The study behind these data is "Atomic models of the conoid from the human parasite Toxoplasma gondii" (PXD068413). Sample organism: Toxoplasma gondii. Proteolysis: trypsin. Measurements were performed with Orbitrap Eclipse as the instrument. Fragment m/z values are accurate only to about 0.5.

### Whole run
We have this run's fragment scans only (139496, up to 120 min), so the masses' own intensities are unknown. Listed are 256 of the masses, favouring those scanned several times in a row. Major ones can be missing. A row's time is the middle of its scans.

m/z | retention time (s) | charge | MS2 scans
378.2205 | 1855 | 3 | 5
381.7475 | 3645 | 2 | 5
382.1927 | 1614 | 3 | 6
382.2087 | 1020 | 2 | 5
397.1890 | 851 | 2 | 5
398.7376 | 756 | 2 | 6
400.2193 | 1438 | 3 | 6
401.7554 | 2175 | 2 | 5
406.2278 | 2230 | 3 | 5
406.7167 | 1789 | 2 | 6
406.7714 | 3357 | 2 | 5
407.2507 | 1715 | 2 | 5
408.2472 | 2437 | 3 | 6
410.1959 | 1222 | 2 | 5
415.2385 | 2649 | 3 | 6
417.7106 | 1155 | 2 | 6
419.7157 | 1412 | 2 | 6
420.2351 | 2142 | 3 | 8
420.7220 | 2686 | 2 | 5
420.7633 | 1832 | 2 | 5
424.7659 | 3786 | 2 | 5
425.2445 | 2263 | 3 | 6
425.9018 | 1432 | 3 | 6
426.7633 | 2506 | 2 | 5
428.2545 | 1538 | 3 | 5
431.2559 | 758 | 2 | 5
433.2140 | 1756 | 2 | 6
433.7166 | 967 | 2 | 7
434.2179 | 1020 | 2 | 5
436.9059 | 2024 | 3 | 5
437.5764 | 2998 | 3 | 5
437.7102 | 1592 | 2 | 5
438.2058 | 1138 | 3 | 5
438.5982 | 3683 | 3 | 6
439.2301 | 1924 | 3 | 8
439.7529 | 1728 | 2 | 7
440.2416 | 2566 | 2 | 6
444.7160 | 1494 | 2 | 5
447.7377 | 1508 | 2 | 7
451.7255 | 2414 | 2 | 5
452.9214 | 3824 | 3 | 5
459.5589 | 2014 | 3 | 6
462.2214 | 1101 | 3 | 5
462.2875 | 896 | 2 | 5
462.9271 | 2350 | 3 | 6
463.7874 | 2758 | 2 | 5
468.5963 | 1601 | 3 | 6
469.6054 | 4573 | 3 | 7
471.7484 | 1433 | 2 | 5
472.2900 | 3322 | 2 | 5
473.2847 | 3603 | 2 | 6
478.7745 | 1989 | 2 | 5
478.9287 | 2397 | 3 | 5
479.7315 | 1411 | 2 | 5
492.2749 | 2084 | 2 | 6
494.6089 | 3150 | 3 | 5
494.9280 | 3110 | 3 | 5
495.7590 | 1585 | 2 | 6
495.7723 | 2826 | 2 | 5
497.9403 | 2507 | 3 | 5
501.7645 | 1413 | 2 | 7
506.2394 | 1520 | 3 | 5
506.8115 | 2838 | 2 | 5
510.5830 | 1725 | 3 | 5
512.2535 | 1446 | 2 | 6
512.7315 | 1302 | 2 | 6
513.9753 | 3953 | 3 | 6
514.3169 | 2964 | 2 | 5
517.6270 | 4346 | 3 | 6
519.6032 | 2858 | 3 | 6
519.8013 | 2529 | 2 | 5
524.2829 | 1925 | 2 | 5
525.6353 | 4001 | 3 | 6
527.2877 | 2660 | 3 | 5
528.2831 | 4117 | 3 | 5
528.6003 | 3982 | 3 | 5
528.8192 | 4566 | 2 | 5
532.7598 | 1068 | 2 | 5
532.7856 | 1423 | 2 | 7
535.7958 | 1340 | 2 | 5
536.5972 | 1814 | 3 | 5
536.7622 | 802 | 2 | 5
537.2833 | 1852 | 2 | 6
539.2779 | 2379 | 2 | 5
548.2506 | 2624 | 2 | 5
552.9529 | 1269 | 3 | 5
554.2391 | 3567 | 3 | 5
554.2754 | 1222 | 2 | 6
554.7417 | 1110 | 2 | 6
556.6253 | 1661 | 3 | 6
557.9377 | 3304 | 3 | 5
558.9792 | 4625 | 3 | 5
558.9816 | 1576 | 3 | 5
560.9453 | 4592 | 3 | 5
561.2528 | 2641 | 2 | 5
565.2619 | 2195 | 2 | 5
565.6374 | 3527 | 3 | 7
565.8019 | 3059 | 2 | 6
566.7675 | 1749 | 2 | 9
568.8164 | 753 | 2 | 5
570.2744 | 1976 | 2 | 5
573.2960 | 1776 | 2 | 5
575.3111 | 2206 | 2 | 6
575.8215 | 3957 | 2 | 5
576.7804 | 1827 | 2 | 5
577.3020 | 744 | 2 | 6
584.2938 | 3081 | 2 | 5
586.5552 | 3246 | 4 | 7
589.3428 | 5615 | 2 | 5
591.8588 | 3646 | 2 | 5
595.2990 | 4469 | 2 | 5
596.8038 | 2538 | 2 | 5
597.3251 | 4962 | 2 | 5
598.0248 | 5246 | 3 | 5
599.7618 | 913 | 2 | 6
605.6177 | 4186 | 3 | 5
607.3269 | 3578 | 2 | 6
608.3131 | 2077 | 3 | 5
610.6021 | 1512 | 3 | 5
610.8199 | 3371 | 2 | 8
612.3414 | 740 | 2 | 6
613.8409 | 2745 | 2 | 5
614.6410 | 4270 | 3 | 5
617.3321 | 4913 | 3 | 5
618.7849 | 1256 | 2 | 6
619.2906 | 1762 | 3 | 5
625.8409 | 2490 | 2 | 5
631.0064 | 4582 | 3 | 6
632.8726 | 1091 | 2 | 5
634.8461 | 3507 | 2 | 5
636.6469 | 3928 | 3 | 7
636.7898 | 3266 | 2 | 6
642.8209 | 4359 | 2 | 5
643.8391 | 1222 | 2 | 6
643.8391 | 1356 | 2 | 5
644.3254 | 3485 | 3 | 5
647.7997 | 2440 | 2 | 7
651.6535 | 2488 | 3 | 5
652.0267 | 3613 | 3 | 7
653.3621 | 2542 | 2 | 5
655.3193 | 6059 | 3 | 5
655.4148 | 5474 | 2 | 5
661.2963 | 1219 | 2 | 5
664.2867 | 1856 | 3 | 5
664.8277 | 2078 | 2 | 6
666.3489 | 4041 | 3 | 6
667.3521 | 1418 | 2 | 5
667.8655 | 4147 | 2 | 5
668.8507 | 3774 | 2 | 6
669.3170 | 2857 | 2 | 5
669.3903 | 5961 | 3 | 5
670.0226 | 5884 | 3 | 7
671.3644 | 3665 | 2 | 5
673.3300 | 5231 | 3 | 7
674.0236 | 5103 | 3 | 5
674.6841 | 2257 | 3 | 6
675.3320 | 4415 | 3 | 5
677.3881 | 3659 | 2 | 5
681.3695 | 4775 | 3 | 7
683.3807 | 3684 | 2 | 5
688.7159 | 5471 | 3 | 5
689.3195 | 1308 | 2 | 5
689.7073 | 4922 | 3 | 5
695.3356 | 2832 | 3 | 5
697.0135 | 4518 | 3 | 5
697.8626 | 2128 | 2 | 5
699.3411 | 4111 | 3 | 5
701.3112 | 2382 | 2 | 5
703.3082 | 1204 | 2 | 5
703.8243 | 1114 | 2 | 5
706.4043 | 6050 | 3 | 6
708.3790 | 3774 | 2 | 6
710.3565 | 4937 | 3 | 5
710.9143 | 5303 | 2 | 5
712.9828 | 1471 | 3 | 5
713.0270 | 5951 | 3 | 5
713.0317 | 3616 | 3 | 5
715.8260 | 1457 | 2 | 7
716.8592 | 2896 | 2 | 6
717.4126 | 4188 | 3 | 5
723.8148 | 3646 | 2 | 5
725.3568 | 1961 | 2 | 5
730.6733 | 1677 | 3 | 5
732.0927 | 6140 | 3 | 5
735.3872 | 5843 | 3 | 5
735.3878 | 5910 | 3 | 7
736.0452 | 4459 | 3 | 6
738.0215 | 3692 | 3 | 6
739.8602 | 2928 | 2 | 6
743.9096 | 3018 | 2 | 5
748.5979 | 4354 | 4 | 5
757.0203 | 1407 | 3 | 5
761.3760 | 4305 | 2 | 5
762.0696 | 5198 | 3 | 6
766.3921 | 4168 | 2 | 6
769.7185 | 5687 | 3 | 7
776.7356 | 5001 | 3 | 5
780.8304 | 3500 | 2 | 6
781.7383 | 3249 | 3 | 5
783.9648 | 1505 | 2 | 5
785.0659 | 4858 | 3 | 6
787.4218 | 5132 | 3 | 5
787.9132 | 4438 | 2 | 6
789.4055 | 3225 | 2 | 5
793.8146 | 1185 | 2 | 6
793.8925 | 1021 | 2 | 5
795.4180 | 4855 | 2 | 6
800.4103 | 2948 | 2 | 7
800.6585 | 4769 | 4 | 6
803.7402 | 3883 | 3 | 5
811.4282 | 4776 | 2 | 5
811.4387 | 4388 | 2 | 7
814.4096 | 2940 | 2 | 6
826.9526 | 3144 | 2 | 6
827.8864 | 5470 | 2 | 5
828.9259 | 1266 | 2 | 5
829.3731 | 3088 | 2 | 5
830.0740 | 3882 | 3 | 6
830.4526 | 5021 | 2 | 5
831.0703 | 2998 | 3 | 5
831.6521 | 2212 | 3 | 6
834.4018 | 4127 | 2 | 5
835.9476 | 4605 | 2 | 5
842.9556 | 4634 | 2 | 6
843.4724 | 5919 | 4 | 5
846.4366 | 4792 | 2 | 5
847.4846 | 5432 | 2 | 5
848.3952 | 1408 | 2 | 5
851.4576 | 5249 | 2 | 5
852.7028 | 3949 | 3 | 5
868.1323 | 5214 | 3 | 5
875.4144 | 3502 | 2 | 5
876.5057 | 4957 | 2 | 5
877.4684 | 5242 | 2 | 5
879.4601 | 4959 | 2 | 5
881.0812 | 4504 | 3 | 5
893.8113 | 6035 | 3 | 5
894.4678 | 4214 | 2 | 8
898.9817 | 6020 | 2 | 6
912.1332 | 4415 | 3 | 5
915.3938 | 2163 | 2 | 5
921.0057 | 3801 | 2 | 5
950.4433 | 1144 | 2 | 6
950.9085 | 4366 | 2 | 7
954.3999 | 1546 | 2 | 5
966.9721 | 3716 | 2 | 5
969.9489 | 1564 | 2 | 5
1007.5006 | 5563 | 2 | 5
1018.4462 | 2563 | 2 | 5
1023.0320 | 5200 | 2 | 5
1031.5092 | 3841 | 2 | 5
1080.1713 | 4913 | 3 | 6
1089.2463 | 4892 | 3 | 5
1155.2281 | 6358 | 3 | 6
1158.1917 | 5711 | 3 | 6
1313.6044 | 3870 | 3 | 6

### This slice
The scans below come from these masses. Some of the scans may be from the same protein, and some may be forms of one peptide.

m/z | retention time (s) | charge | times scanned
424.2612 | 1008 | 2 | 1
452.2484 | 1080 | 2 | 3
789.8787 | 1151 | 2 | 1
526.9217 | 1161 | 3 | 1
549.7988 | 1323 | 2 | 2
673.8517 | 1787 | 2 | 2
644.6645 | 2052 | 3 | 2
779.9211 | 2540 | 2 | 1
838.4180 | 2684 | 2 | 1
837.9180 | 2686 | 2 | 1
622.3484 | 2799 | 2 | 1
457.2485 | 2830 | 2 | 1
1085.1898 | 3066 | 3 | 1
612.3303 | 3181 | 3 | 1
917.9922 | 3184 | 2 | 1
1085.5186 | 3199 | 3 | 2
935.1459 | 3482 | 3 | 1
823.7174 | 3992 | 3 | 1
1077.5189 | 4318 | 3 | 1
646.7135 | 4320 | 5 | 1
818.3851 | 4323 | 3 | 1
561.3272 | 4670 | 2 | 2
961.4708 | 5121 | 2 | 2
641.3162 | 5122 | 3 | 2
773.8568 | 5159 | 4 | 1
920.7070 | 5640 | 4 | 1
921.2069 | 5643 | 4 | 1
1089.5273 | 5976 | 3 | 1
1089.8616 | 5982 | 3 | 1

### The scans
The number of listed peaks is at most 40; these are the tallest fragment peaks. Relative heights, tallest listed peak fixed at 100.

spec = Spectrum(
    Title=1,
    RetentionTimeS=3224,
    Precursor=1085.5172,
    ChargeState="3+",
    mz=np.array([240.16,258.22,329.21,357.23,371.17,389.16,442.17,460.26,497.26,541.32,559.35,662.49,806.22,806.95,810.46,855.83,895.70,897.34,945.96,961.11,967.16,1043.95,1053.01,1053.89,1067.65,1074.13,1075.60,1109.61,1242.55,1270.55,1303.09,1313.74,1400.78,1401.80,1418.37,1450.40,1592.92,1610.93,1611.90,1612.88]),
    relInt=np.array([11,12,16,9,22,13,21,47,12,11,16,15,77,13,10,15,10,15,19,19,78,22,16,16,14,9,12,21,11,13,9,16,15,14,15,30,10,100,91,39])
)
Peptide call: LSGVPPTPESGSSGPN[Deamidated]GAGEDSPSVEAKPTM[Oxidation]LGK
Estimated probability: 45%
Protein: Uncharacterized protein (TGRH88_044230, A0A7J6K067), if the peptide is right
Matched peaks: 967.16 (y30^3), 1109.61 (b12), 329.21 (a4), 662.49 (y6), 258.22 (b3), 240.16 (b3-H2O), 895.70 (y18^2), 357.23 (b4)

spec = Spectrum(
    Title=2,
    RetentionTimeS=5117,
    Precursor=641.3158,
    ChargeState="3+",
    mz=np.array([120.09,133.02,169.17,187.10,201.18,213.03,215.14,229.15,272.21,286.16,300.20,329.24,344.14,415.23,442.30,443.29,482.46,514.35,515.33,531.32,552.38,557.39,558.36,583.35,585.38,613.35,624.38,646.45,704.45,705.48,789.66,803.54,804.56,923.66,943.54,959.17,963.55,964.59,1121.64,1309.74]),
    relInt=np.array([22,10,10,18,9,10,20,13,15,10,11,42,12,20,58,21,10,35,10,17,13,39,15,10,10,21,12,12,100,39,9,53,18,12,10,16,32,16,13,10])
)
Peptide call: VDLDAVSTGTC[Carbamidomethyl]VFDLGPR
Estimated probability: 99%
Protein: Uncharacterized protein (TGRH88_044230, A0A7J6K067)
Matched peaks: 704.45 (y6), 442.30 (y4), 803.54 (y7), 329.24 (y3), 557.39 (y5), 705.48 (y6 13C), 514.35 (b5), 963.55 (y8), 120.09 (imm. F), 613.35 (b6), 215.14 (b2), 804.56 (y7 13C), 187.10 (a2), 964.59 (y8 13C), 558.36 (y5 13C), 272.21 (y2), 1121.64 (y10), 552.38 (y10-H2O^2), 646.45 (y12-H2O^2), 300.20 (a3), 585.38 (a6), 515.33 (b5 13C), 1309.74 (y12), 482.46 (y8^2)

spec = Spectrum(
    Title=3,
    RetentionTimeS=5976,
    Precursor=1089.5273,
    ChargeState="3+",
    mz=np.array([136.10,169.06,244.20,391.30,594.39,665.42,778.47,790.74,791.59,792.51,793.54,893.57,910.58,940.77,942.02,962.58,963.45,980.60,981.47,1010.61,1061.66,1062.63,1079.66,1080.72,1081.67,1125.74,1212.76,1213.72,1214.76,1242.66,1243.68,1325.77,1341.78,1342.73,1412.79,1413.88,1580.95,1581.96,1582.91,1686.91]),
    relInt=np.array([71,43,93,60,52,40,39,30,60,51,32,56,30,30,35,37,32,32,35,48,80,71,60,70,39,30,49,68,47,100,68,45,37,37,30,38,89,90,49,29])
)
Peptide call: EIDHVALDSVYVQGC[Carbamidomethyl]PASLSDAFSNSLFPK
Estimated probability: 99%
Protein: Uncharacterized protein (TGRH88_044230, A0A7J6K067)
Matched peaks: 1242.66 (b11), 244.20 (y2), 1581.96 (y15 13C), 1580.95 (y15), 1061.66 (b10-H2O), 136.10 (imm. Y), 1243.68 (b11 13C), 1079.66 (b10), 391.30 (y3), 893.57 (b8), 594.39 (b5), 792.51 (y7), 1212.76 (y11), 1010.61 (y9), 1325.77 (y12), 665.42 (b6), 778.47 (b7), 962.58 (b9-H2O or b18-H2O^2), 1341.78 (b12), 1342.73 (b12 13C), 793.54 (y7 13C), 980.60 (b9), 790.74 (y15^2), 1412.79 (y13), 1125.74 (y10), 1686.91 (b15)

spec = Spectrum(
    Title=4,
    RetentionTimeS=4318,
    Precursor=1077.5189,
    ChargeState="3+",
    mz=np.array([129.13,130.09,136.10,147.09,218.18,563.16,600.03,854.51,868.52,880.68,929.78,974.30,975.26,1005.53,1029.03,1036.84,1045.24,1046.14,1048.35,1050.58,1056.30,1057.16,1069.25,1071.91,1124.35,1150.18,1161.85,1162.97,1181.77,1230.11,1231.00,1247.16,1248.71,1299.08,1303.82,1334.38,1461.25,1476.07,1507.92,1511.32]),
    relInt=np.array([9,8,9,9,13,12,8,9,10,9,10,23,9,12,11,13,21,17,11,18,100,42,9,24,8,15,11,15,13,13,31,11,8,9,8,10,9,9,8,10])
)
Peptide call: YM[Oxidation]HDAHHLLQLFGSVRPVEDGTFSEEAK via the M+1 peak
Estimated probability: 90%
Protein: Uncharacterized protein (TGRH88_044230, A0A7J6K067)
Matched peaks: 1050.58 (b18-H2O^2), 218.18 (y2), 1230.11 (y22^2), 1181.77 (b20^2), 563.16 (b4 or y5), 1161.85 (y21^2), 1048.35 (y19^2), 868.52 (y8), 1334.38 (y24^2 or b23^2), 129.13 (y1-H2O), 136.10 (imm. Y), 147.09 (y1), 1299.08 (y23^2), 854.51 (y16^2), 1124.35 (b19^2)

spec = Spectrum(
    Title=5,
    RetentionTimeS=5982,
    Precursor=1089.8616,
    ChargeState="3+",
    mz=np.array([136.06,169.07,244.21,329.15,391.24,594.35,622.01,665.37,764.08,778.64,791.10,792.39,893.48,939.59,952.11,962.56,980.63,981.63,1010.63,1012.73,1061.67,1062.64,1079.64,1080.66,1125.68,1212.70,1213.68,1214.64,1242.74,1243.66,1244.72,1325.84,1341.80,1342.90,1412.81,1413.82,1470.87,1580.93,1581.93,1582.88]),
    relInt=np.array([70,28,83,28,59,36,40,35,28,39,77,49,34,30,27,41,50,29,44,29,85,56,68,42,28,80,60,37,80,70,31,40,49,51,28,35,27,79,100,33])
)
Peptide call: EIDHVALDSVYVQGC[Carbamidomethyl]PASLSDAFSNSLFPK via the M+1 peak
Estimated probability: 99%
Protein: Uncharacterized protein (TGRH88_044230, A0A7J6K067)
Matched peaks: 1061.67 (b10-H2O), 244.21 (y2), 1242.74 (b11), 1212.70 (y11), 1580.93 (y15), 791.10 (y15^2), 136.06 (imm. Y), 1243.66 (b11 13C), 1079.64 (b10), 1213.68 (y11 13C), 391.24 (y3), 1062.64 (b10-H2O 13C), 1342.90 (b12 13C), 980.63 (b9), 1341.80 (b12), 792.39 (y7), 1010.63 (y9), 1080.66 (b10 13C), 962.56 (b9-H2O or b18-H2O^2), 622.01 (b11^2), 1325.84 (y12), 778.64 (b7), 594.35 (b5), 665.37 (b6), 893.48 (b8), 939.59 (y8), 981.63 (b9 13C), 1125.68 (y10), 1412.81 (y13), 764.08 (b14^2)

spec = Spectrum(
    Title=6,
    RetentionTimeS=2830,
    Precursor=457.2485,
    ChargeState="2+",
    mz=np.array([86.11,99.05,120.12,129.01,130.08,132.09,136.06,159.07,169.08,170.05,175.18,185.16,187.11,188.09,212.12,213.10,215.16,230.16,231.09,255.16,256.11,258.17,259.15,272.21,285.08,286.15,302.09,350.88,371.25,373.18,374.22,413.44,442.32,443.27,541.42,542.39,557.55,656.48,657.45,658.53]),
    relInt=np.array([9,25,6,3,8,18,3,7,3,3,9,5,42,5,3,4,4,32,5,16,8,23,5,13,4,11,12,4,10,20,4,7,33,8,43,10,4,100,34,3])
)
Peptide call: AWDVAVPR
Estimated probability: 99%
Protein: Uncharacterized protein (TGRH88_044230, A0A7J6K067)
Matched peaks: 656.48 (y6), 541.42 (y5), 657.45 (y6 13C), 442.32 (y4), 230.16 (a2), 258.17 (b2), 373.18 (b3), 255.16 (y2-NH3), 272.21 (y2), 542.39 (y5 13C), 371.25 (y3), 175.18 (y1), 443.27 (y4 13C), 159.07 (imm. W), 374.22 (b3 13C)

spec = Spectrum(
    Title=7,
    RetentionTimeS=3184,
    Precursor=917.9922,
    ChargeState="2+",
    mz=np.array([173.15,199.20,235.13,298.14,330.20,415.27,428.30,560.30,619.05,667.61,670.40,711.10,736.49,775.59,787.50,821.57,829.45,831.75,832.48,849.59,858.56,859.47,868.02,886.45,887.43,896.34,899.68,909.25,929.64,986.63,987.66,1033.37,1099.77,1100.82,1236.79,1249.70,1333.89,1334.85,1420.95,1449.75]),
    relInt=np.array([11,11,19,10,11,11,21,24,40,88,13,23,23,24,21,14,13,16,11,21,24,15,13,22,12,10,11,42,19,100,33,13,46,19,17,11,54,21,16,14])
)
Peptide call: TALESPHLGAANLGSAVAR
Estimated probability: 99%
Protein: Uncharacterized protein (TGRH88_044230, A0A7J6K067)
Matched peaks: 986.63 (y11), 667.61 (y14^2), 1333.89 (y14), 1099.77 (y12), 909.25 (p-H2O^2), 619.05 (y13^2), 987.66 (y11 13C), 858.56 (y9), 560.30 (y6), 775.59 (y16^2), 711.10 (y15^2), 736.49 (b7), 787.50 (y8), 849.59 (b8), 1334.85 (y14 13C), 1100.82 (y12 13C), 929.64 (y10), 1236.79 (y13), 1420.95 (y15), 859.47 (y9 13C), 821.57 (a8), 415.27 (b4), 173.15 (b2)

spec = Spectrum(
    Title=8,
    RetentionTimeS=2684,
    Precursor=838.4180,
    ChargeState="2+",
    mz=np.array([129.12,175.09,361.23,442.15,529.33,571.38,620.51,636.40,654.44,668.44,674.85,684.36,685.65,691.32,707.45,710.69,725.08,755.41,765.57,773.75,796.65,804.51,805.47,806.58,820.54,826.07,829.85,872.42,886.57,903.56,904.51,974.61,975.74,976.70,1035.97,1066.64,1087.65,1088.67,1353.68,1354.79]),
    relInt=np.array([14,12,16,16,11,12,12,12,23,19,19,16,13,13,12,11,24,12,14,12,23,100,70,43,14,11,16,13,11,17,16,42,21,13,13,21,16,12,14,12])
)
Peptide call: QESDQLAVPSATSVSR via the M+1 peak
Estimated probability: 95%
Protein: Uncharacterized protein (TGRH88_044230, A0A7J6K067)
Matched peaks: 804.51 (y8), 974.61 (y10), 975.74 (y10 13C), 903.56 (y9), 684.36 (b6-NH3), 442.15 (b4-H2O), 361.23 (y3), 1087.65 (y11), 175.09 (y1), 620.51 (y6), 571.38 (b5-NH3), 755.41 (b7-NH3), 1088.67 (y11 13C), 707.45 (y7), 886.57 (y9-NH3)

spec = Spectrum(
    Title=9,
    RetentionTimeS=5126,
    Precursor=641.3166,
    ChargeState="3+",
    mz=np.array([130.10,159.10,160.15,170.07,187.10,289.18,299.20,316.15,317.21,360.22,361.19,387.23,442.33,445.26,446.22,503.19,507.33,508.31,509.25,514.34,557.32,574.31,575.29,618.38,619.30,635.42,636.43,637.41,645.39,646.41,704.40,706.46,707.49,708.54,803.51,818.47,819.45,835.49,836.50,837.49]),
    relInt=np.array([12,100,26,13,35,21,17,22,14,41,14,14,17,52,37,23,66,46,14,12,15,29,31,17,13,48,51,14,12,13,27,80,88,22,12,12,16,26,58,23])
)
Same precursor as scan 2 and at about the same time. The peaks in common include scan 2's b5, y4, y5, y6 and y7.
Peptide call: VDLDAVSTGTC[Carbamidomethyl]VFDLGPR
Estimated probability: 90%
Protein: Uncharacterized protein (TGRH88_044230, A0A7J6K067)
Matched peaks: 635.42 (p-H2O^3), 187.10 (a2), 704.40 (y6), 442.33 (y4), 557.32 (y5), 646.41 (y12-H2O^2), 803.51 (y7), 514.34 (b5)

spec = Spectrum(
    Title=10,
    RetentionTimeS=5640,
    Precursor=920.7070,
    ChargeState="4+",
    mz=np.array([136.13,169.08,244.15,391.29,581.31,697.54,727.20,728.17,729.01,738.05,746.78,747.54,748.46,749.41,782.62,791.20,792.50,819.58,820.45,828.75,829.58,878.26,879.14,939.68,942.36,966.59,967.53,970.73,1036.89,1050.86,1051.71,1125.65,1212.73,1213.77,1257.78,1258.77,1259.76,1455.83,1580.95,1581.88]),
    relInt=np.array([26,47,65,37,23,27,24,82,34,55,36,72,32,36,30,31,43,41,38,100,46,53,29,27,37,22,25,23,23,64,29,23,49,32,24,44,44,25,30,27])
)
Relative to scan 3, this peptide measures about 413.24 Da heavier. Shared peaks include that scan's y2, y3, y7, y10, y11, y15 and y15^2.
Peptide call: EGVKEIDHVALDSVYVQGC[Carbamidomethyl]PASLSDAFSNSLFPK
Estimated probability: 90%
Protein: Uncharacterized protein (TGRH88_044230, A0A7J6K067)
Matched peaks: 828.75 (b15^2), 244.15 (y2), 1050.86 (b19^2), 878.26 (b16^2), 1212.73 (y11), 169.08 (b2-H2O), 792.50 (y7), 942.36 (b17^2), 391.29 (y3), 1213.77 (y11 13C), 791.20 (y15^2), 1580.95 (y15), 1581.88 (y15 13C), 939.68 (y8), 697.54 (b13^2), 136.13 (imm. Y), 727.20 (b20-H2O^3), 1125.65 (y10), 970.73 (b18^2 or y27^3)

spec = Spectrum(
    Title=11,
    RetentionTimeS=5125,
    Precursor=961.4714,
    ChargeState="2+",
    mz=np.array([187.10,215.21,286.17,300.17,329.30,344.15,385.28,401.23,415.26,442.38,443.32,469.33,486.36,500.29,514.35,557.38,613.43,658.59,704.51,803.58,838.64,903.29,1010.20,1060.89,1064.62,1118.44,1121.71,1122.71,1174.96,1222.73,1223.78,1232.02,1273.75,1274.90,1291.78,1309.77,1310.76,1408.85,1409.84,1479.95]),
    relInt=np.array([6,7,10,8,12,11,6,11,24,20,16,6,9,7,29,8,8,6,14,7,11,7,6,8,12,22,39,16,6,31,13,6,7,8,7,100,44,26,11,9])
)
The same neutral mass as scan 9, in a different charge state and at about the same time. Shared peaks include scan 9's b5, y4, y5, y6 and y7.
Peptide call: VDLDAVSTGTC[Carbamidomethyl]VFDLGPR
Estimated probability: 99%
Protein: Uncharacterized protein (TGRH88_044230, A0A7J6K067)
Matched peaks: 1309.77 (y12), 1310.76 (y12 13C), 1121.71 (y10), 1222.73 (y11), 514.35 (b5), 1408.85 (y13), 415.26 (a4), 442.38 (y4), 443.32 (b4), 1122.71 (y10 13C), 704.51 (y6), 1223.78 (y11 13C), 1064.62 (y9), 329.30 (y3), 1409.84 (y13 13C), 486.36 (a5), 1479.95 (y14), 613.43 (b6), 300.17 (a3), 557.38 (y5), 215.21 (b2), 1291.78 (y12-H2O), 803.58 (y7), 187.10 (a2)

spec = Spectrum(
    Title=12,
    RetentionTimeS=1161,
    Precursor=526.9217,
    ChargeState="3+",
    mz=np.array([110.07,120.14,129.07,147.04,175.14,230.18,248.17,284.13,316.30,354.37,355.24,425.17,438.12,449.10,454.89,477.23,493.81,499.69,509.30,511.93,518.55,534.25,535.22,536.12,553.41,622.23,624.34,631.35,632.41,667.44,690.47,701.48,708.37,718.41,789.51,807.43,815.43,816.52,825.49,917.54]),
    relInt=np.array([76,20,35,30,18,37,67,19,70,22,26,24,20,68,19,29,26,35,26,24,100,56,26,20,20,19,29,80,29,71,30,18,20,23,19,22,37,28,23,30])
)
Peptide call: APQEPSGPPSPGGGTSR
Estimated probability: 90%
Protein: Uncharacterized protein (TGRH88_044230, A0A7J6K067)
Matched peaks: 631.35 (y7), 667.44 (b7), 316.30 (y7^2), 534.25 (y6), 815.43 (y9), 477.23 (y5), 632.41 (y7 13C), 535.22 (y6 13C), 718.41 (y8), 175.14 (y1)

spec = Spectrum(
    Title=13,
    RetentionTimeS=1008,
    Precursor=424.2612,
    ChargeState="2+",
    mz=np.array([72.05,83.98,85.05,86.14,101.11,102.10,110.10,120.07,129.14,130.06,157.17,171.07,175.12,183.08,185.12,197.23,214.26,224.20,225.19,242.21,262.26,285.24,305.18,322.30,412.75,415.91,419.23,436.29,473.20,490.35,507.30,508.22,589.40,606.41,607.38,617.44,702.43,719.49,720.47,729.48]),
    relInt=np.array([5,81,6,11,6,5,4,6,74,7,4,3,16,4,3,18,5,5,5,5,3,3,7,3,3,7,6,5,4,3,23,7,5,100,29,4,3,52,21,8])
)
Peptide call: KIVANFR
Estimated probability: 98%
Protein: Uncharacterized protein (TGRH88_044230, A0A7J6K067)
Matched peaks: 606.41 (y5), 719.49 (y6), 607.38 (y5 13C), 507.30 (y4), 720.47 (y6 13C), 175.12 (y1), 86.14 (imm. L/I), 305.18 (y2-NH3), 101.11 (a1), 419.23 (y3-NH3), 120.07 (imm. F), 225.19 (b2-NH3), 72.05 (imm. V), 224.20 (b2-H2O), 214.26 (a2), 589.40 (y5-NH3), 242.21 (b2), 436.29 (y3), 157.17 (y1-H2O), 490.35 (y4-NH3), 322.30 (y2), 702.43 (y6-NH3)

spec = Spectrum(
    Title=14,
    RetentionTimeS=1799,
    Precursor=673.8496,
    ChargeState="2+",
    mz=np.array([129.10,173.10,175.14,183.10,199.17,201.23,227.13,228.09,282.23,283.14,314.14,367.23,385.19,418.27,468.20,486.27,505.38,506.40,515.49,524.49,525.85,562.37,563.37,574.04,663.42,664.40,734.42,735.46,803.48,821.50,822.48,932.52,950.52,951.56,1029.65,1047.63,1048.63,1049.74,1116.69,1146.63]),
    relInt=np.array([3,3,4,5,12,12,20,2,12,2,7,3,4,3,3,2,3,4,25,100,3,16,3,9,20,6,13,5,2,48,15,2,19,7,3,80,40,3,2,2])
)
Peptide call: LSVPESATGSATAR
Estimated probability: 99%
Protein: Uncharacterized protein (TGRH88_044230, A0A7J6K067)
Matched peaks: 524.49 (y11^2), 1047.63 (y11), 821.50 (y9), 1048.63 (y11 13C), 515.49 (y11-H2O^2), 663.42 (y7), 950.52 (y10), 562.37 (y6), 822.48 (y9 13C), 734.42 (y8), 282.23 (b3-H2O), 201.23 (b2), 574.04 (y12^2), 951.56 (y10 13C), 664.40 (y7 13C), 183.10 (b2-H2O), 735.46 (y8 13C), 175.14 (y1), 505.38 (y5), 563.37 (y6 13C), 173.10 (a2), 1029.65 (y11-H2O), 418.27 (y4), 932.52 (y10-H2O), 803.48 (y9-H2O), 1146.63 (y12)

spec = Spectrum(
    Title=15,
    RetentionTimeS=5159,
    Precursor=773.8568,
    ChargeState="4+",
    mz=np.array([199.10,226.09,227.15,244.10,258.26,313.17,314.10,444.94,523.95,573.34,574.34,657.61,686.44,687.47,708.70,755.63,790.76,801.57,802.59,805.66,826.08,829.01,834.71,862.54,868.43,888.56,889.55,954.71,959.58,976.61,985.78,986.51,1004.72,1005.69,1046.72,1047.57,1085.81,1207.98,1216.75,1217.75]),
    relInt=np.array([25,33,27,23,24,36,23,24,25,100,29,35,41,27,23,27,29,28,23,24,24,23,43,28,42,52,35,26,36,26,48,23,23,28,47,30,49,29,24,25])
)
Peptide call: ENSC[Carbamidomethyl]TSDESITM[Oxidation]AAHLLGISASDLGGHFR
Estimated probability: 99%
Protein: Uncharacterized protein (TGRH88_044230, A0A7J6K067)
Matched peaks: 573.34 (y5), 888.56 (y8), 1085.81 (y21^2), 985.78 (y19^2), 1046.72 (y10), 834.71 (y24^3), 868.43 (y25^3), 686.44 (y6), 313.17 (b3-H2O), 959.58 (y9), 657.61 (y19^3), 889.55 (y8 13C), 226.09 (b2-H2O), 1047.57 (y10 13C), 1207.98 (y23^2), 790.76 (y15^2), 801.57 (y7), 976.61 (y19-H2O^2), 523.95 (y10^2), 805.66 (y23^3), 444.94 (y8^2), 826.08 (b15^2 or y16^2), 1216.75 (y12), 244.10 (b2)

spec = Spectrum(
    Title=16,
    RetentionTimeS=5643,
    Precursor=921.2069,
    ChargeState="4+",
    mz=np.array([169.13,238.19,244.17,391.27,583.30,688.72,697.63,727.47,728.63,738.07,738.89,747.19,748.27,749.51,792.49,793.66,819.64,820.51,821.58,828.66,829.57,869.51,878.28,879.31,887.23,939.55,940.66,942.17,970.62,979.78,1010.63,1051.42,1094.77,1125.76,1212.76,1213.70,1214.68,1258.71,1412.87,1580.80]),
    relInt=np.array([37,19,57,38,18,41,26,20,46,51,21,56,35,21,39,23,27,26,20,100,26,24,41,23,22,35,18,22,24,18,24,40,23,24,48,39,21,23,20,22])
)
Peptide call: EGVKEIDHVALDSVYVQGC[Carbamidomethyl]PASLSDAFSNSLFPK via the M+2 peak
Estimated probability: 90%
Protein: Uncharacterized protein (TGRH88_044230, A0A7J6K067)
Matched peaks: 828.66 (b15^2), 244.17 (y2), 747.19 (b14^2), 1212.76 (y11), 878.28 (b16^2), 1213.70 (y11 13C), 792.49 (y7), 391.27 (y3), 169.13 (b2-H2O), 939.55 (y8), 819.64 (b15-H2O^2), 697.63 (b13^2), 1010.63 (y9), 970.62 (b18^2 or y27^3), 1125.76 (y10 or b21-H2O^2), 1094.77 (y20^2), 793.66 (y7 13C), 1580.80 (y15), 942.17 (b17^2), 1412.87 (y13), 940.66 (y8 13C)

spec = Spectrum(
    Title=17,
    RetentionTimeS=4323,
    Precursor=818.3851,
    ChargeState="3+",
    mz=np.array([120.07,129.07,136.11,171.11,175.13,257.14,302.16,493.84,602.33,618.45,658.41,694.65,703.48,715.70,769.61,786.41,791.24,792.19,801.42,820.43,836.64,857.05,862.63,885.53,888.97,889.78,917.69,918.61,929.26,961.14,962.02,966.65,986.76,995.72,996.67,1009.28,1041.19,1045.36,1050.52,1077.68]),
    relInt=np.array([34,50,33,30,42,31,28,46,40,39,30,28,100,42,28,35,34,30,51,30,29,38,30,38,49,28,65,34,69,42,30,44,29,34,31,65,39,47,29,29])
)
Peptide call: AVMAC[Carbamidomethyl]SGPVYSM[Oxidation]AHLFLPDSQR
Estimated probability: 99%
Protein: Uncharacterized protein (TGRH88_044230, A0A7J6K067)
Matched peaks: 917.69 (y16^2), 888.97 (y15^2), 961.14 (y17^2), 175.13 (y1), 602.33 (y5), 1041.19 (y18^2), 120.07 (imm. F), 791.24 (y13^2), 136.11 (imm. Y), 862.63 (y7), 171.11 (b2), 302.16 (b3), 694.65 (y18^3)

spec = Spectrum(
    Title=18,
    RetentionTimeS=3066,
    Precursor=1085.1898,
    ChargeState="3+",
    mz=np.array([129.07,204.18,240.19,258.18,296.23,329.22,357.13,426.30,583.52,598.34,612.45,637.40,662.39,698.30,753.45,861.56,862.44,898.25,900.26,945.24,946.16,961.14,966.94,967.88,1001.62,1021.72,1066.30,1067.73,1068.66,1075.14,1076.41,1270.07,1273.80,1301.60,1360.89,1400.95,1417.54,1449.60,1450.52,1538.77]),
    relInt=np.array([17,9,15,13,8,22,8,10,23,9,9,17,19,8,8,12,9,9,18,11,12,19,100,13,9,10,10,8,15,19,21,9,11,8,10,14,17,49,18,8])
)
Peptide call: LSGVPPTPESGSSGPNGAGEDSPSVEAKPTM[Oxidation]LGK
Estimated probability: 90%
Protein: Uncharacterized protein (TGRH88_044230, A0A7J6K067)
Matched peaks: 966.94 (y30^3), 1449.60 (y30^2), 662.39 (y6), 129.07 (y1-H2O), 637.40 (y12^2), 240.19 (b3-H2O), 1400.95 (y29^2), 258.18 (b3), 861.56 (y8), 1273.80 (y12), 426.30 (a5), 1360.89 (y13), 204.18 (y2), 1301.60 (y27^2), 357.13 (b4)

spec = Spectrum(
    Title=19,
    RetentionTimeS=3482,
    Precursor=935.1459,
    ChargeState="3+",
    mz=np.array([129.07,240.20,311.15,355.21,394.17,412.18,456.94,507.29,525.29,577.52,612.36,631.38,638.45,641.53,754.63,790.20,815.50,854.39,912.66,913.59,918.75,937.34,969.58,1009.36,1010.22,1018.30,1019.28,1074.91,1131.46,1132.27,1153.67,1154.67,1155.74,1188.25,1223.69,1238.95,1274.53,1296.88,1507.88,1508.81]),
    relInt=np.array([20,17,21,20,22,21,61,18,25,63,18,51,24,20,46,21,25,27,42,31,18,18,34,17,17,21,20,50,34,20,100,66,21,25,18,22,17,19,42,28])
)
Peptide call: EQATLLLQAEKAPQEPSGPPSPGGGTSR
Estimated probability: 90%
Protein: Uncharacterized protein (TGRH88_044230, A0A7J6K067)
Matched peaks: 1153.67 (y13), 1154.67 (y13 13C), 577.52 (y13^2), 456.94 (y10^2), 631.38 (y7), 1074.91 (y22^2), 754.63 (y16^2), 1507.88 (y16), 912.66 (y10), 1131.46 (y23^2), 969.58 (y11), 913.59 (y10 13C), 1508.81 (y16 13C), 854.39 (y18^2), 525.29 (b5-H2O), 815.50 (y9), 638.45 (b6-H2O), 790.20 (y17^2), 412.18 (b4-H2O), 311.15 (b3-H2O), 1018.30 (y21^2), 1296.88 (b12), 918.75 (y19^2), 240.20 (b2-H2O)

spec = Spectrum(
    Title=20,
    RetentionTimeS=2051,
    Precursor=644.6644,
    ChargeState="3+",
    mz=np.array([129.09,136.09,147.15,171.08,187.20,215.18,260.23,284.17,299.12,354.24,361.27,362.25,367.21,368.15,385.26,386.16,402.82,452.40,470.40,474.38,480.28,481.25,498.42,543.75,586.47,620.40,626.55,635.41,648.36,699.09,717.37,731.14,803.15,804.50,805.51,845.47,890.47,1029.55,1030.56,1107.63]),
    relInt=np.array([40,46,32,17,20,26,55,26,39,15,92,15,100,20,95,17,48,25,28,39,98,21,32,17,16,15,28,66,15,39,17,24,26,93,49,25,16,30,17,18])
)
Peptide call: TRQESDQLAVPSATSVSR
Estimated probability: 99%
Protein: Uncharacterized protein (TGRH88_044230, A0A7J6K067)
Matched peaks: 804.50 (y8), 361.27 (y3), 805.51 (y8 13C), 402.82 (y8^2), 1029.55 (b9), 452.40 (y9^2), 845.47 (b7), 1030.56 (b9 13C), 717.37 (b6), 362.25 (y3 13C), 354.24 (y7^2), 620.40 (y6)

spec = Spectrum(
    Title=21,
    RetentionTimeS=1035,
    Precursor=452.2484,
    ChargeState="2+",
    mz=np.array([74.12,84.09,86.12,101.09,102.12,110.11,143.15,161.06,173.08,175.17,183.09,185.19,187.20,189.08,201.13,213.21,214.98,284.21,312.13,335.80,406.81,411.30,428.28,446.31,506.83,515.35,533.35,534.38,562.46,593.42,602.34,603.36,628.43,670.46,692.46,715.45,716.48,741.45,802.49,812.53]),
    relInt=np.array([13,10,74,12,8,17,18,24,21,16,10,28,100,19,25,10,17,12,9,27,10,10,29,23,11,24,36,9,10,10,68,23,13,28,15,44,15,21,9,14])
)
Peptide call: TSLSSPGVR
Estimated probability: 99%
Protein: Uncharacterized protein (TGRH88_044230, A0A7J6K067)
Matched peaks: 86.12 (imm. L/I), 602.34 (y6), 715.45 (y7), 428.28 (y4), 161.06 (a2), 515.35 (y5), 603.36 (y6 13C), 189.08 (b2), 175.17 (y1), 716.48 (y7 13C), 74.12 (a1), 284.21 (b3-H2O), 411.30 (y4-NH3), 802.49 (y8)

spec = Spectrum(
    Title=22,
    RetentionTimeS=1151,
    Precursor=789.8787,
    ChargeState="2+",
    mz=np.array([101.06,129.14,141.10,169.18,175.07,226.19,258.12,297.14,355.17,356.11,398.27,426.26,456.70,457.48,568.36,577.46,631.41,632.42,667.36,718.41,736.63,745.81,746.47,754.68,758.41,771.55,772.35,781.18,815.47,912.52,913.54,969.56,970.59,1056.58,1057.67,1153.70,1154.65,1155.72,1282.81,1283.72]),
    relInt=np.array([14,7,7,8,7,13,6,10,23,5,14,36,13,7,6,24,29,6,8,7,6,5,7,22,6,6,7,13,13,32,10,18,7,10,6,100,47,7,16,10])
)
The same neutral mass as scan 12, at another charge and at about the same time. Shared peaks include scan 12's b7, y1, y7, y8 and y9.
Peptide call: APQEPSGPPSPGGGTSR
Estimated probability: 99%
Protein: Uncharacterized protein (TGRH88_044230, A0A7J6K067)
Matched peaks: 1153.70 (y13), 1154.65 (y13 13C), 426.26 (b4), 912.52 (y10), 631.41 (y7), 577.46 (y13^2), 754.68 (y16^2), 969.56 (y11), 1282.81 (y14), 398.27 (a4), 815.47 (y9), 781.18 (p-H2O^2), 456.70 (y10^2), 1056.58 (y12), 913.54 (y10 13C), 297.14 (b3), 1283.72 (y14 13C), 169.18 (b2), 667.36 (b7), 141.10 (a2), 970.59 (y11 13C), 718.41 (y8), 175.07 (y1), 746.47 (b8-H2O), 632.42 (y7 13C), 1057.67 (y12 13C), 568.36 (y13-H2O^2)

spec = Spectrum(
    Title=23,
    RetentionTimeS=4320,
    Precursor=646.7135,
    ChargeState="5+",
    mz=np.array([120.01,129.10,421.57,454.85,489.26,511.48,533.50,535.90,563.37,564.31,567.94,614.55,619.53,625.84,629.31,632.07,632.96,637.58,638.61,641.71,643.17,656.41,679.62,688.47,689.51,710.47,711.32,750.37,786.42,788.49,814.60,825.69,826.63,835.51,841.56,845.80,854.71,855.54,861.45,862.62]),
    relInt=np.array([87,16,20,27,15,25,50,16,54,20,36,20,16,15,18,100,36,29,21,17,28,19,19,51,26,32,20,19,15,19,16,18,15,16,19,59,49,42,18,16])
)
Peptide call: YM[Oxidation]HDAHHLLQLFGSVRPVEDGTFSEEAK
Estimated probability: 90%
Protein: Uncharacterized protein (TGRH88_044230, A0A7J6K067)
Matched peaks: 632.07 (b10^2), 120.01 (imm. F), 563.37 (y5), 688.47 (b11^2), 854.71 (y16^2), 567.94 (b9^2), 710.47 (y6), 454.85 (b7^2), 511.48 (b8^2), 564.31 (y5 13C), 788.49 (b20^3), 641.71 (b16^3), 129.10 (y1-H2O)

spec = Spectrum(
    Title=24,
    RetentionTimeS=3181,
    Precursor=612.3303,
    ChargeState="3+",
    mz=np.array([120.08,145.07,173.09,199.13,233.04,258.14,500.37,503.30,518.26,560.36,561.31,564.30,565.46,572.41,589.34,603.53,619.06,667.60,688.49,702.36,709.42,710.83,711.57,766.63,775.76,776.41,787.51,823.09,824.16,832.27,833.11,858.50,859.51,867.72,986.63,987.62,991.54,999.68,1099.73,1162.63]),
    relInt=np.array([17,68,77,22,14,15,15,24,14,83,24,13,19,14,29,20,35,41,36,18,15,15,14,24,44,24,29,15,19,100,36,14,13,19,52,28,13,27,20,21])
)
Same neutral mass as scan 7, at another charge and at about the same time. Recurring here: that scan's y6, y8, y9, y11, y12, y13^2, y14^2 and y16^2.
Peptide call: TALESPHLGAANLGSAVAR
Estimated probability: 99%
Protein: Uncharacterized protein (TGRH88_044230, A0A7J6K067)
Matched peaks: 832.27 (y17^2), 560.36 (y6), 173.09 (b2), 145.07 (a2), 986.63 (y11), 775.76 (y16^2), 667.60 (y14^2), 619.06 (y13^2), 787.51 (y8), 987.62 (y11 13C), 503.30 (y5), 766.63 (y16-H2O^2), 561.31 (y6 13C), 1162.63 (b12), 1099.73 (y12), 867.72 (y18^2), 258.14 (a3), 710.83 (y15^2 or b15^2), 823.09 (y17-H2O^2), 858.50 (y9)

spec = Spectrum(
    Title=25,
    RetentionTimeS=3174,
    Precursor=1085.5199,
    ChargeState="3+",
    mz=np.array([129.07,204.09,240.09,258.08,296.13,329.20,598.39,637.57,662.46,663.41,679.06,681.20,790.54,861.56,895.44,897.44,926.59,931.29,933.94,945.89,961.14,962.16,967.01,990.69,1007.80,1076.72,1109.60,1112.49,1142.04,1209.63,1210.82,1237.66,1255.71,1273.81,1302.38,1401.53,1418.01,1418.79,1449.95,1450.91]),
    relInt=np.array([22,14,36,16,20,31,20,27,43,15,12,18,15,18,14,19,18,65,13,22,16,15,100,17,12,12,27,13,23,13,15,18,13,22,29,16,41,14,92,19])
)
Relative to scan 18, the neutral mass is about 0.99 Da heavier. The peaks in common include scan 18's b3, y2, y6, y8, y12, y12^2, y30^2 and y30^3.
Peptide call: LSGVPPTPESGSSGPN[Deamidated]GAGEDSPSVEAKPTM[Oxidation]LGK
Estimated probability: 90%
Protein: Uncharacterized protein (TGRH88_044230, A0A7J6K067)
Matched peaks: 967.01 (y30^3), 1449.95 (y30^2), 662.46 (y6), 1302.38 (y27^2), 1109.60 (b12), 637.57 (y12^2), 1273.81 (y12), 861.56 (y8), 681.20 (y13^2 or y21-H2O^3), 990.69 (y9), 258.08 (b3), 1401.53 (y29^2), 790.54 (y7), 663.41 (y6 13C), 895.44 (y18^2), 204.09 (y2), 1255.71 (y12-H2O)

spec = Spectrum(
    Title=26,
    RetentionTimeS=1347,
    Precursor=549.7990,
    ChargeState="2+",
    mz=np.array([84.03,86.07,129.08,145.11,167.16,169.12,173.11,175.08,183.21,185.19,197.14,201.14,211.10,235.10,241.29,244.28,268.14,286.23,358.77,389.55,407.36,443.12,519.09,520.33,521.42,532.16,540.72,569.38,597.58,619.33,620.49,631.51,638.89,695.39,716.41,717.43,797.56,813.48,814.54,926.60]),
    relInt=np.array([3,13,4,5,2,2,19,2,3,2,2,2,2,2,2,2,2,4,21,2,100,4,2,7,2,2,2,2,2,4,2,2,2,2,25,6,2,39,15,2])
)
Peptide call: TALPPVGNSSR
Estimated probability: 99%
Protein: Uncharacterized protein (TGRH88_044230, A0A7J6K067)
Matched peaks: 407.36 (y8^2), 813.48 (y8), 716.41 (y7), 358.77 (y7^2), 173.11 (b2), 814.54 (y8 13C), 86.07 (imm. L/I), 520.33 (y5), 717.43 (y7 13C), 145.11 (a2), 286.23 (b3), 619.33 (y6), 175.08 (y1), 620.49 (y6 13C), 521.42 (y5 13C)

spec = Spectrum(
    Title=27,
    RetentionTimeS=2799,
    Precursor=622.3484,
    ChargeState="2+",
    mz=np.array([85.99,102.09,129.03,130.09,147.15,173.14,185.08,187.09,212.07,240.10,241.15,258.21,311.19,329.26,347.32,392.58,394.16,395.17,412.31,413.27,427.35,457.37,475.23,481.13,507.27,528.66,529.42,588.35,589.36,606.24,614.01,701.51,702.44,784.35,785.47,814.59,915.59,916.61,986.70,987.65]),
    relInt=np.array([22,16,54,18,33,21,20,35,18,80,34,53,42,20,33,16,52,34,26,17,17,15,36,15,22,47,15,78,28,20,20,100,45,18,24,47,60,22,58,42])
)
Peptide call: EQATLLLQAEK
Estimated probability: 99%
Protein: Uncharacterized protein (TGRH88_044230, A0A7J6K067)
Matched peaks: 701.51 (y6), 240.10 (b2-H2O), 588.35 (y5), 915.59 (y8), 986.70 (y9), 258.21 (b2), 814.59 (y7), 702.44 (y6 13C), 311.19 (b3-H2O), 987.65 (y9 13C), 475.23 (y4), 347.32 (y3), 147.15 (y1), 589.36 (y5 13C), 412.31 (b4-H2O), 916.61 (y8 13C), 329.26 (b3), 102.09 (a1), 457.37 (y4-H2O)

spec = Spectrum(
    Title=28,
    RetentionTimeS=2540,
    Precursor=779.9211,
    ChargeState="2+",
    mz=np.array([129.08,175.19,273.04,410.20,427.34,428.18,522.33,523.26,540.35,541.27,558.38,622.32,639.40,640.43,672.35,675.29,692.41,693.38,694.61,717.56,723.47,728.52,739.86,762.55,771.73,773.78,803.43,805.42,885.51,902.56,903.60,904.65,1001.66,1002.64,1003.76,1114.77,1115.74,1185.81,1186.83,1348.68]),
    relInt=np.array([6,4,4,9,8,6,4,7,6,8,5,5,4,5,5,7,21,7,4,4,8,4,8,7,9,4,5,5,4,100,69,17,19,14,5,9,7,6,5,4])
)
Peptide call: TNGTALVPLPGPHER
Estimated probability: 99%
Protein: Uncharacterized protein (TGRH88_044230, A0A7J6K067)
Matched peaks: 902.56 (y8), 903.60 (y8 13C), 692.41 (y6), 1001.66 (y9), 1002.64 (y9 13C), 771.73 (p-NH3^2), 1114.77 (y10), 541.27 (b6-NH3), 427.34 (b5-H2O), 1115.74 (y10 13C), 693.38 (y6 13C), 1185.81 (y11), 540.35 (b6-H2O), 640.43 (b7-NH3), 1186.83 (y11 13C), 558.38 (b6), 805.42 (y7), 639.40 (b7-H2O), 175.19 (y1), 885.51 (y8-NH3)

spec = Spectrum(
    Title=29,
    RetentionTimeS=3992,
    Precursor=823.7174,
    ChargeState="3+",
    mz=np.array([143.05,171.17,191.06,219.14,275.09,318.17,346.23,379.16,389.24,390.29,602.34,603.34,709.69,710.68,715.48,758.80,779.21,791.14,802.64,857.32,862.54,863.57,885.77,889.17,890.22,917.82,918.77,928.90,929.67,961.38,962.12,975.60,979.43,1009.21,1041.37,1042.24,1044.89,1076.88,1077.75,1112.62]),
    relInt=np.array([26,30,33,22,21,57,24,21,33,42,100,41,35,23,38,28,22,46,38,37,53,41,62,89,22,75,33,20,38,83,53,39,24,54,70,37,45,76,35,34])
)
Against scan 17, this peptide measures about 16.00 Da heavier. Shared peaks include that scan's b2, y5, y7, y13^2, y15^2, y16^2, y17^2 and y18^2. Shifted by that mass: that scan's b3 to 318.17.
Peptide call: AVM[Oxidation]AC[Carbamidomethyl]SGPVYSM[Oxidation]AHLFLPDSQR
Estimated probability: 99%
Protein: Uncharacterized protein (TGRH88_044230, A0A7J6K067)
Matched peaks: 602.34 (y5), 889.17 (y15^2), 961.38 (y17^2), 1076.88 (y19^2), 917.82 (y16^2), 1041.37 (y18^2), 318.17 (b3), 862.54 (y7), 791.14 (y13^2), 390.29 (y3), 603.34 (y5 13C), 975.60 (y8), 715.48 (y6), 709.69 (y12^2), 1112.62 (y9), 389.24 (b4), 171.17 (b2), 143.05 (a2 or y2-H2O^2), 275.09 (b5^2)

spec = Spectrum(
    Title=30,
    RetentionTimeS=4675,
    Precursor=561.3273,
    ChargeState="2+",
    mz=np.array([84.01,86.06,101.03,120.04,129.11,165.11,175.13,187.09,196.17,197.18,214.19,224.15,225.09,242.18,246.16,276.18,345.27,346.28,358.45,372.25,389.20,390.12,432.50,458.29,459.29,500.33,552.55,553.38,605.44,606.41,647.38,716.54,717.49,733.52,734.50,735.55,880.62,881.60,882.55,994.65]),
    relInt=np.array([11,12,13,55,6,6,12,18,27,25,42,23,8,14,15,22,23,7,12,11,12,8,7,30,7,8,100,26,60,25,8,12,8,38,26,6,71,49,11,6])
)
Peptide call: QLFQFIVAR
Estimated probability: 99%
Protein: Uncharacterized protein (TGRH88_044230, A0A7J6K067)
Matched peaks: 552.55 (p-H2O^2), 880.62 (y7), 605.44 (y5), 120.04 (imm. F), 881.60 (y7 13C), 214.19 (a2), 733.52 (y6), 458.29 (y4), 606.41 (y5 13C), 345.27 (y3), 224.15 (b2-H2O), 246.16 (y2), 242.18 (b2), 101.03 (a1), 389.20 (b3), 716.54 (y6-NH3), 86.06 (imm. L/I), 175.13 (y1), 372.25 (b3-NH3), 500.33 (b4-NH3), 647.38 (b5-NH3), 459.29 (y4 13C)

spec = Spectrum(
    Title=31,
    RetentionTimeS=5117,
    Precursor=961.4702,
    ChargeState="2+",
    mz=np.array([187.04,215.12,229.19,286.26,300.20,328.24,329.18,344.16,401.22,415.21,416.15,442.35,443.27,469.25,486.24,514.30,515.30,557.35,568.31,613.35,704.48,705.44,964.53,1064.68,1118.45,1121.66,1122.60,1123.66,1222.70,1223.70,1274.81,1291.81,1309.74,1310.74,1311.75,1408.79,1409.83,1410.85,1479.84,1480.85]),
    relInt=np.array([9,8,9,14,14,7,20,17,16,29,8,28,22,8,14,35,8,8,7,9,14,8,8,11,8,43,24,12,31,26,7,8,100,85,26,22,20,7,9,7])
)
Same neutral mass as scan 2, at another charge and at about the same time. The peaks in common include scan 2's b5, b6, y3, y4, y5, y6, y10 and y12.
Peptide call: VDLDAVSTGTC[Carbamidomethyl]VFDLGPR
Estimated probability: 99%
Protein: Uncharacterized protein (TGRH88_044230, A0A7J6K067)
Matched peaks: 1309.74 (y12), 1310.74 (y12 13C), 1121.66 (y10), 514.30 (b5), 1222.70 (y11), 442.35 (y4), 1223.70 (y11 13C), 1122.60 (y10 13C), 443.27 (b4), 1408.79 (y13), 1409.83 (y13 13C), 329.18 (y3), 300.20 (a3), 704.48 (y6), 1064.68 (y9), 613.35 (b6), 1479.84 (y14), 705.44 (y6 13C), 515.30 (b5 13C), 215.12 (b2), 557.35 (y5), 328.24 (b3)

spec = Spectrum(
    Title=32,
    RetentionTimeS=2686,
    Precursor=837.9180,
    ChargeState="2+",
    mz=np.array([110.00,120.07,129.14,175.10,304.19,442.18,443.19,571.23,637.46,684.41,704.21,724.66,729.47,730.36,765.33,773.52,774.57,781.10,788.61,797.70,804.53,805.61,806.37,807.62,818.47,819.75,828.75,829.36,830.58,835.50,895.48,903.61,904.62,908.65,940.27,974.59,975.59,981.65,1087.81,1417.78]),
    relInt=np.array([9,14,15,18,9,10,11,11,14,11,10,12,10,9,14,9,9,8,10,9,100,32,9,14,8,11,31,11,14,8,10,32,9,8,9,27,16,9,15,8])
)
Peptide call: QESDQLAVPSATSVSR
Estimated probability: 90%
Protein: Uncharacterized protein (TGRH88_044230, A0A7J6K067)
Matched peaks: 804.53 (y8), 903.61 (y9), 805.61 (y8 13C), 828.75 (p-H2O^2), 974.59 (y10), 175.10 (y1), 975.59 (y10 13C), 1087.81 (y11), 684.41 (b6-NH3), 443.19 (b4-NH3), 571.23 (b5-NH3), 442.18 (b4-H2O), 904.62 (y9 13C), 1417.78 (y14)

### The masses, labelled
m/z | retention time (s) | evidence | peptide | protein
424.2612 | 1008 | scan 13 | KIVANFR | Uncharacterized protein (A0A7J6K067)
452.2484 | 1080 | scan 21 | TSLSSPGVR | Uncharacterized protein (A0A7J6K067)
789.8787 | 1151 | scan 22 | APQEPSGPPSPGGGTSR | Uncharacterized protein (A0A7J6K067)
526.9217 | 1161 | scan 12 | APQEPSGPPSPGGGTSR | Uncharacterized protein (A0A7J6K067)
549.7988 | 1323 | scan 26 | TALPPVGNSSR | Uncharacterized protein (A0A7J6K067)
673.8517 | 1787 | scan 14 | LSVPESATGSATAR | Uncharacterized protein (A0A7J6K067)
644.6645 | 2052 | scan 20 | TRQESDQLAVPSATSVSR | Uncharacterized protein (A0A7J6K067)
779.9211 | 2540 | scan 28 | TNGTALVPLPGPHER | Uncharacterized protein (A0A7J6K067)
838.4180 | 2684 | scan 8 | QESDQLAVPSATSVSR via the M+1 peak | Uncharacterized protein (A0A7J6K067)
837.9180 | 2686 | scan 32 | QESDQLAVPSATSVSR | Uncharacterized protein (A0A7J6K067)
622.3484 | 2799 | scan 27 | EQATLLLQAEK | Uncharacterized protein (A0A7J6K067)
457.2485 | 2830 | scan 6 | AWDVAVPR | Uncharacterized protein (A0A7J6K067)
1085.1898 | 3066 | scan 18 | LSGVPPTPESGSSGPNGAGEDSPSVEAKPTM[Oxidation]LGK | Uncharacterized protein (A0A7J6K067)
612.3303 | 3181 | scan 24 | TALESPHLGAANLGSAVAR | Uncharacterized protein (A0A7J6K067)
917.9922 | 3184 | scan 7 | TALESPHLGAANLGSAVAR | Uncharacterized protein (A0A7J6K067)
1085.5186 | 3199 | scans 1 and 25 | LSGVPPTPESGSSGPN[Deamidated]GAGEDSPSVEAKPTM[Oxidation]LGK | Uncharacterized protein (A0A7J6K067)
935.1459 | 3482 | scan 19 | EQATLLLQAEKAPQEPSGPPSPGGGTSR | Uncharacterized protein (A0A7J6K067)
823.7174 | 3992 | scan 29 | AVM[Oxidation]AC[Carbamidomethyl]SGPVYSM[Oxidation]AHLFLPDSQR | Uncharacterized protein (A0A7J6K067)
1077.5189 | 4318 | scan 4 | YM[Oxidation]HDAHHLLQLFGSVRPVEDGTFSEEAK via the M+1 peak | Uncharacterized protein (A0A7J6K067)
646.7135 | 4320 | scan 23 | YM[Oxidation]HDAHHLLQLFGSVRPVEDGTFSEEAK | Uncharacterized protein (A0A7J6K067)
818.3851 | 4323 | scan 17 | AVMAC[Carbamidomethyl]SGPVYSM[Oxidation]AHLFLPDSQR | Uncharacterized protein (A0A7J6K067)
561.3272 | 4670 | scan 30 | QLFQFIVAR | Uncharacterized protein (A0A7J6K067)
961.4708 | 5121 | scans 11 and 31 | VDLDAVSTGTC[Carbamidomethyl]VFDLGPR | Uncharacterized protein (A0A7J6K067)
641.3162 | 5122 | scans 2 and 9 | VDLDAVSTGTC[Carbamidomethyl]VFDLGPR | Uncharacterized protein (A0A7J6K067)
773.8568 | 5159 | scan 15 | ENSC[Carbamidomethyl]TSDESITM[Oxidation]AAHLLGISASDLGGHFR | Uncharacterized protein (A0A7J6K067)
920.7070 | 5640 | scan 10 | EGVKEIDHVALDSVYVQGC[Carbamidomethyl]PASLSDAFSNSLFPK | Uncharacterized protein (A0A7J6K067)
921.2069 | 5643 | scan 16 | EGVKEIDHVALDSVYVQGC[Carbamidomethyl]PASLSDAFSNSLFPK via the M+2 peak | Uncharacterized protein (A0A7J6K067)
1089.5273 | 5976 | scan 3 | EIDHVALDSVYVQGC[Carbamidomethyl]PASLSDAFSNSLFPK | Uncharacterized protein (A0A7J6K067)
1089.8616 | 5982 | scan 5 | EIDHVALDSVYVQGC[Carbamidomethyl]PASLSDAFSNSLFPK via the M+1 peak | Uncharacterized protein (A0A7J6K067)

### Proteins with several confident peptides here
- Scans 2, 3, 4, 5, 6, 7, 8, 9, 10, 11, 12, 13, 14, 15, 16, 17, 18, 19, 20, 21, 22, 23, 24, 25, 26, 27, 28, 29, 30, 31 and 32: 20 peptides of Uncharacterized protein (TGRH88_044230, A0A7J6K067). These scans cover residues 4923-4940, 4975-4997, 5044-5089, 5118-5151, 5155-5169, 5215-5288, 5370-5377, 5399-5426, 5552-5599 and 5604-5612 of its 7031 residues. Scan 1 may belong here too.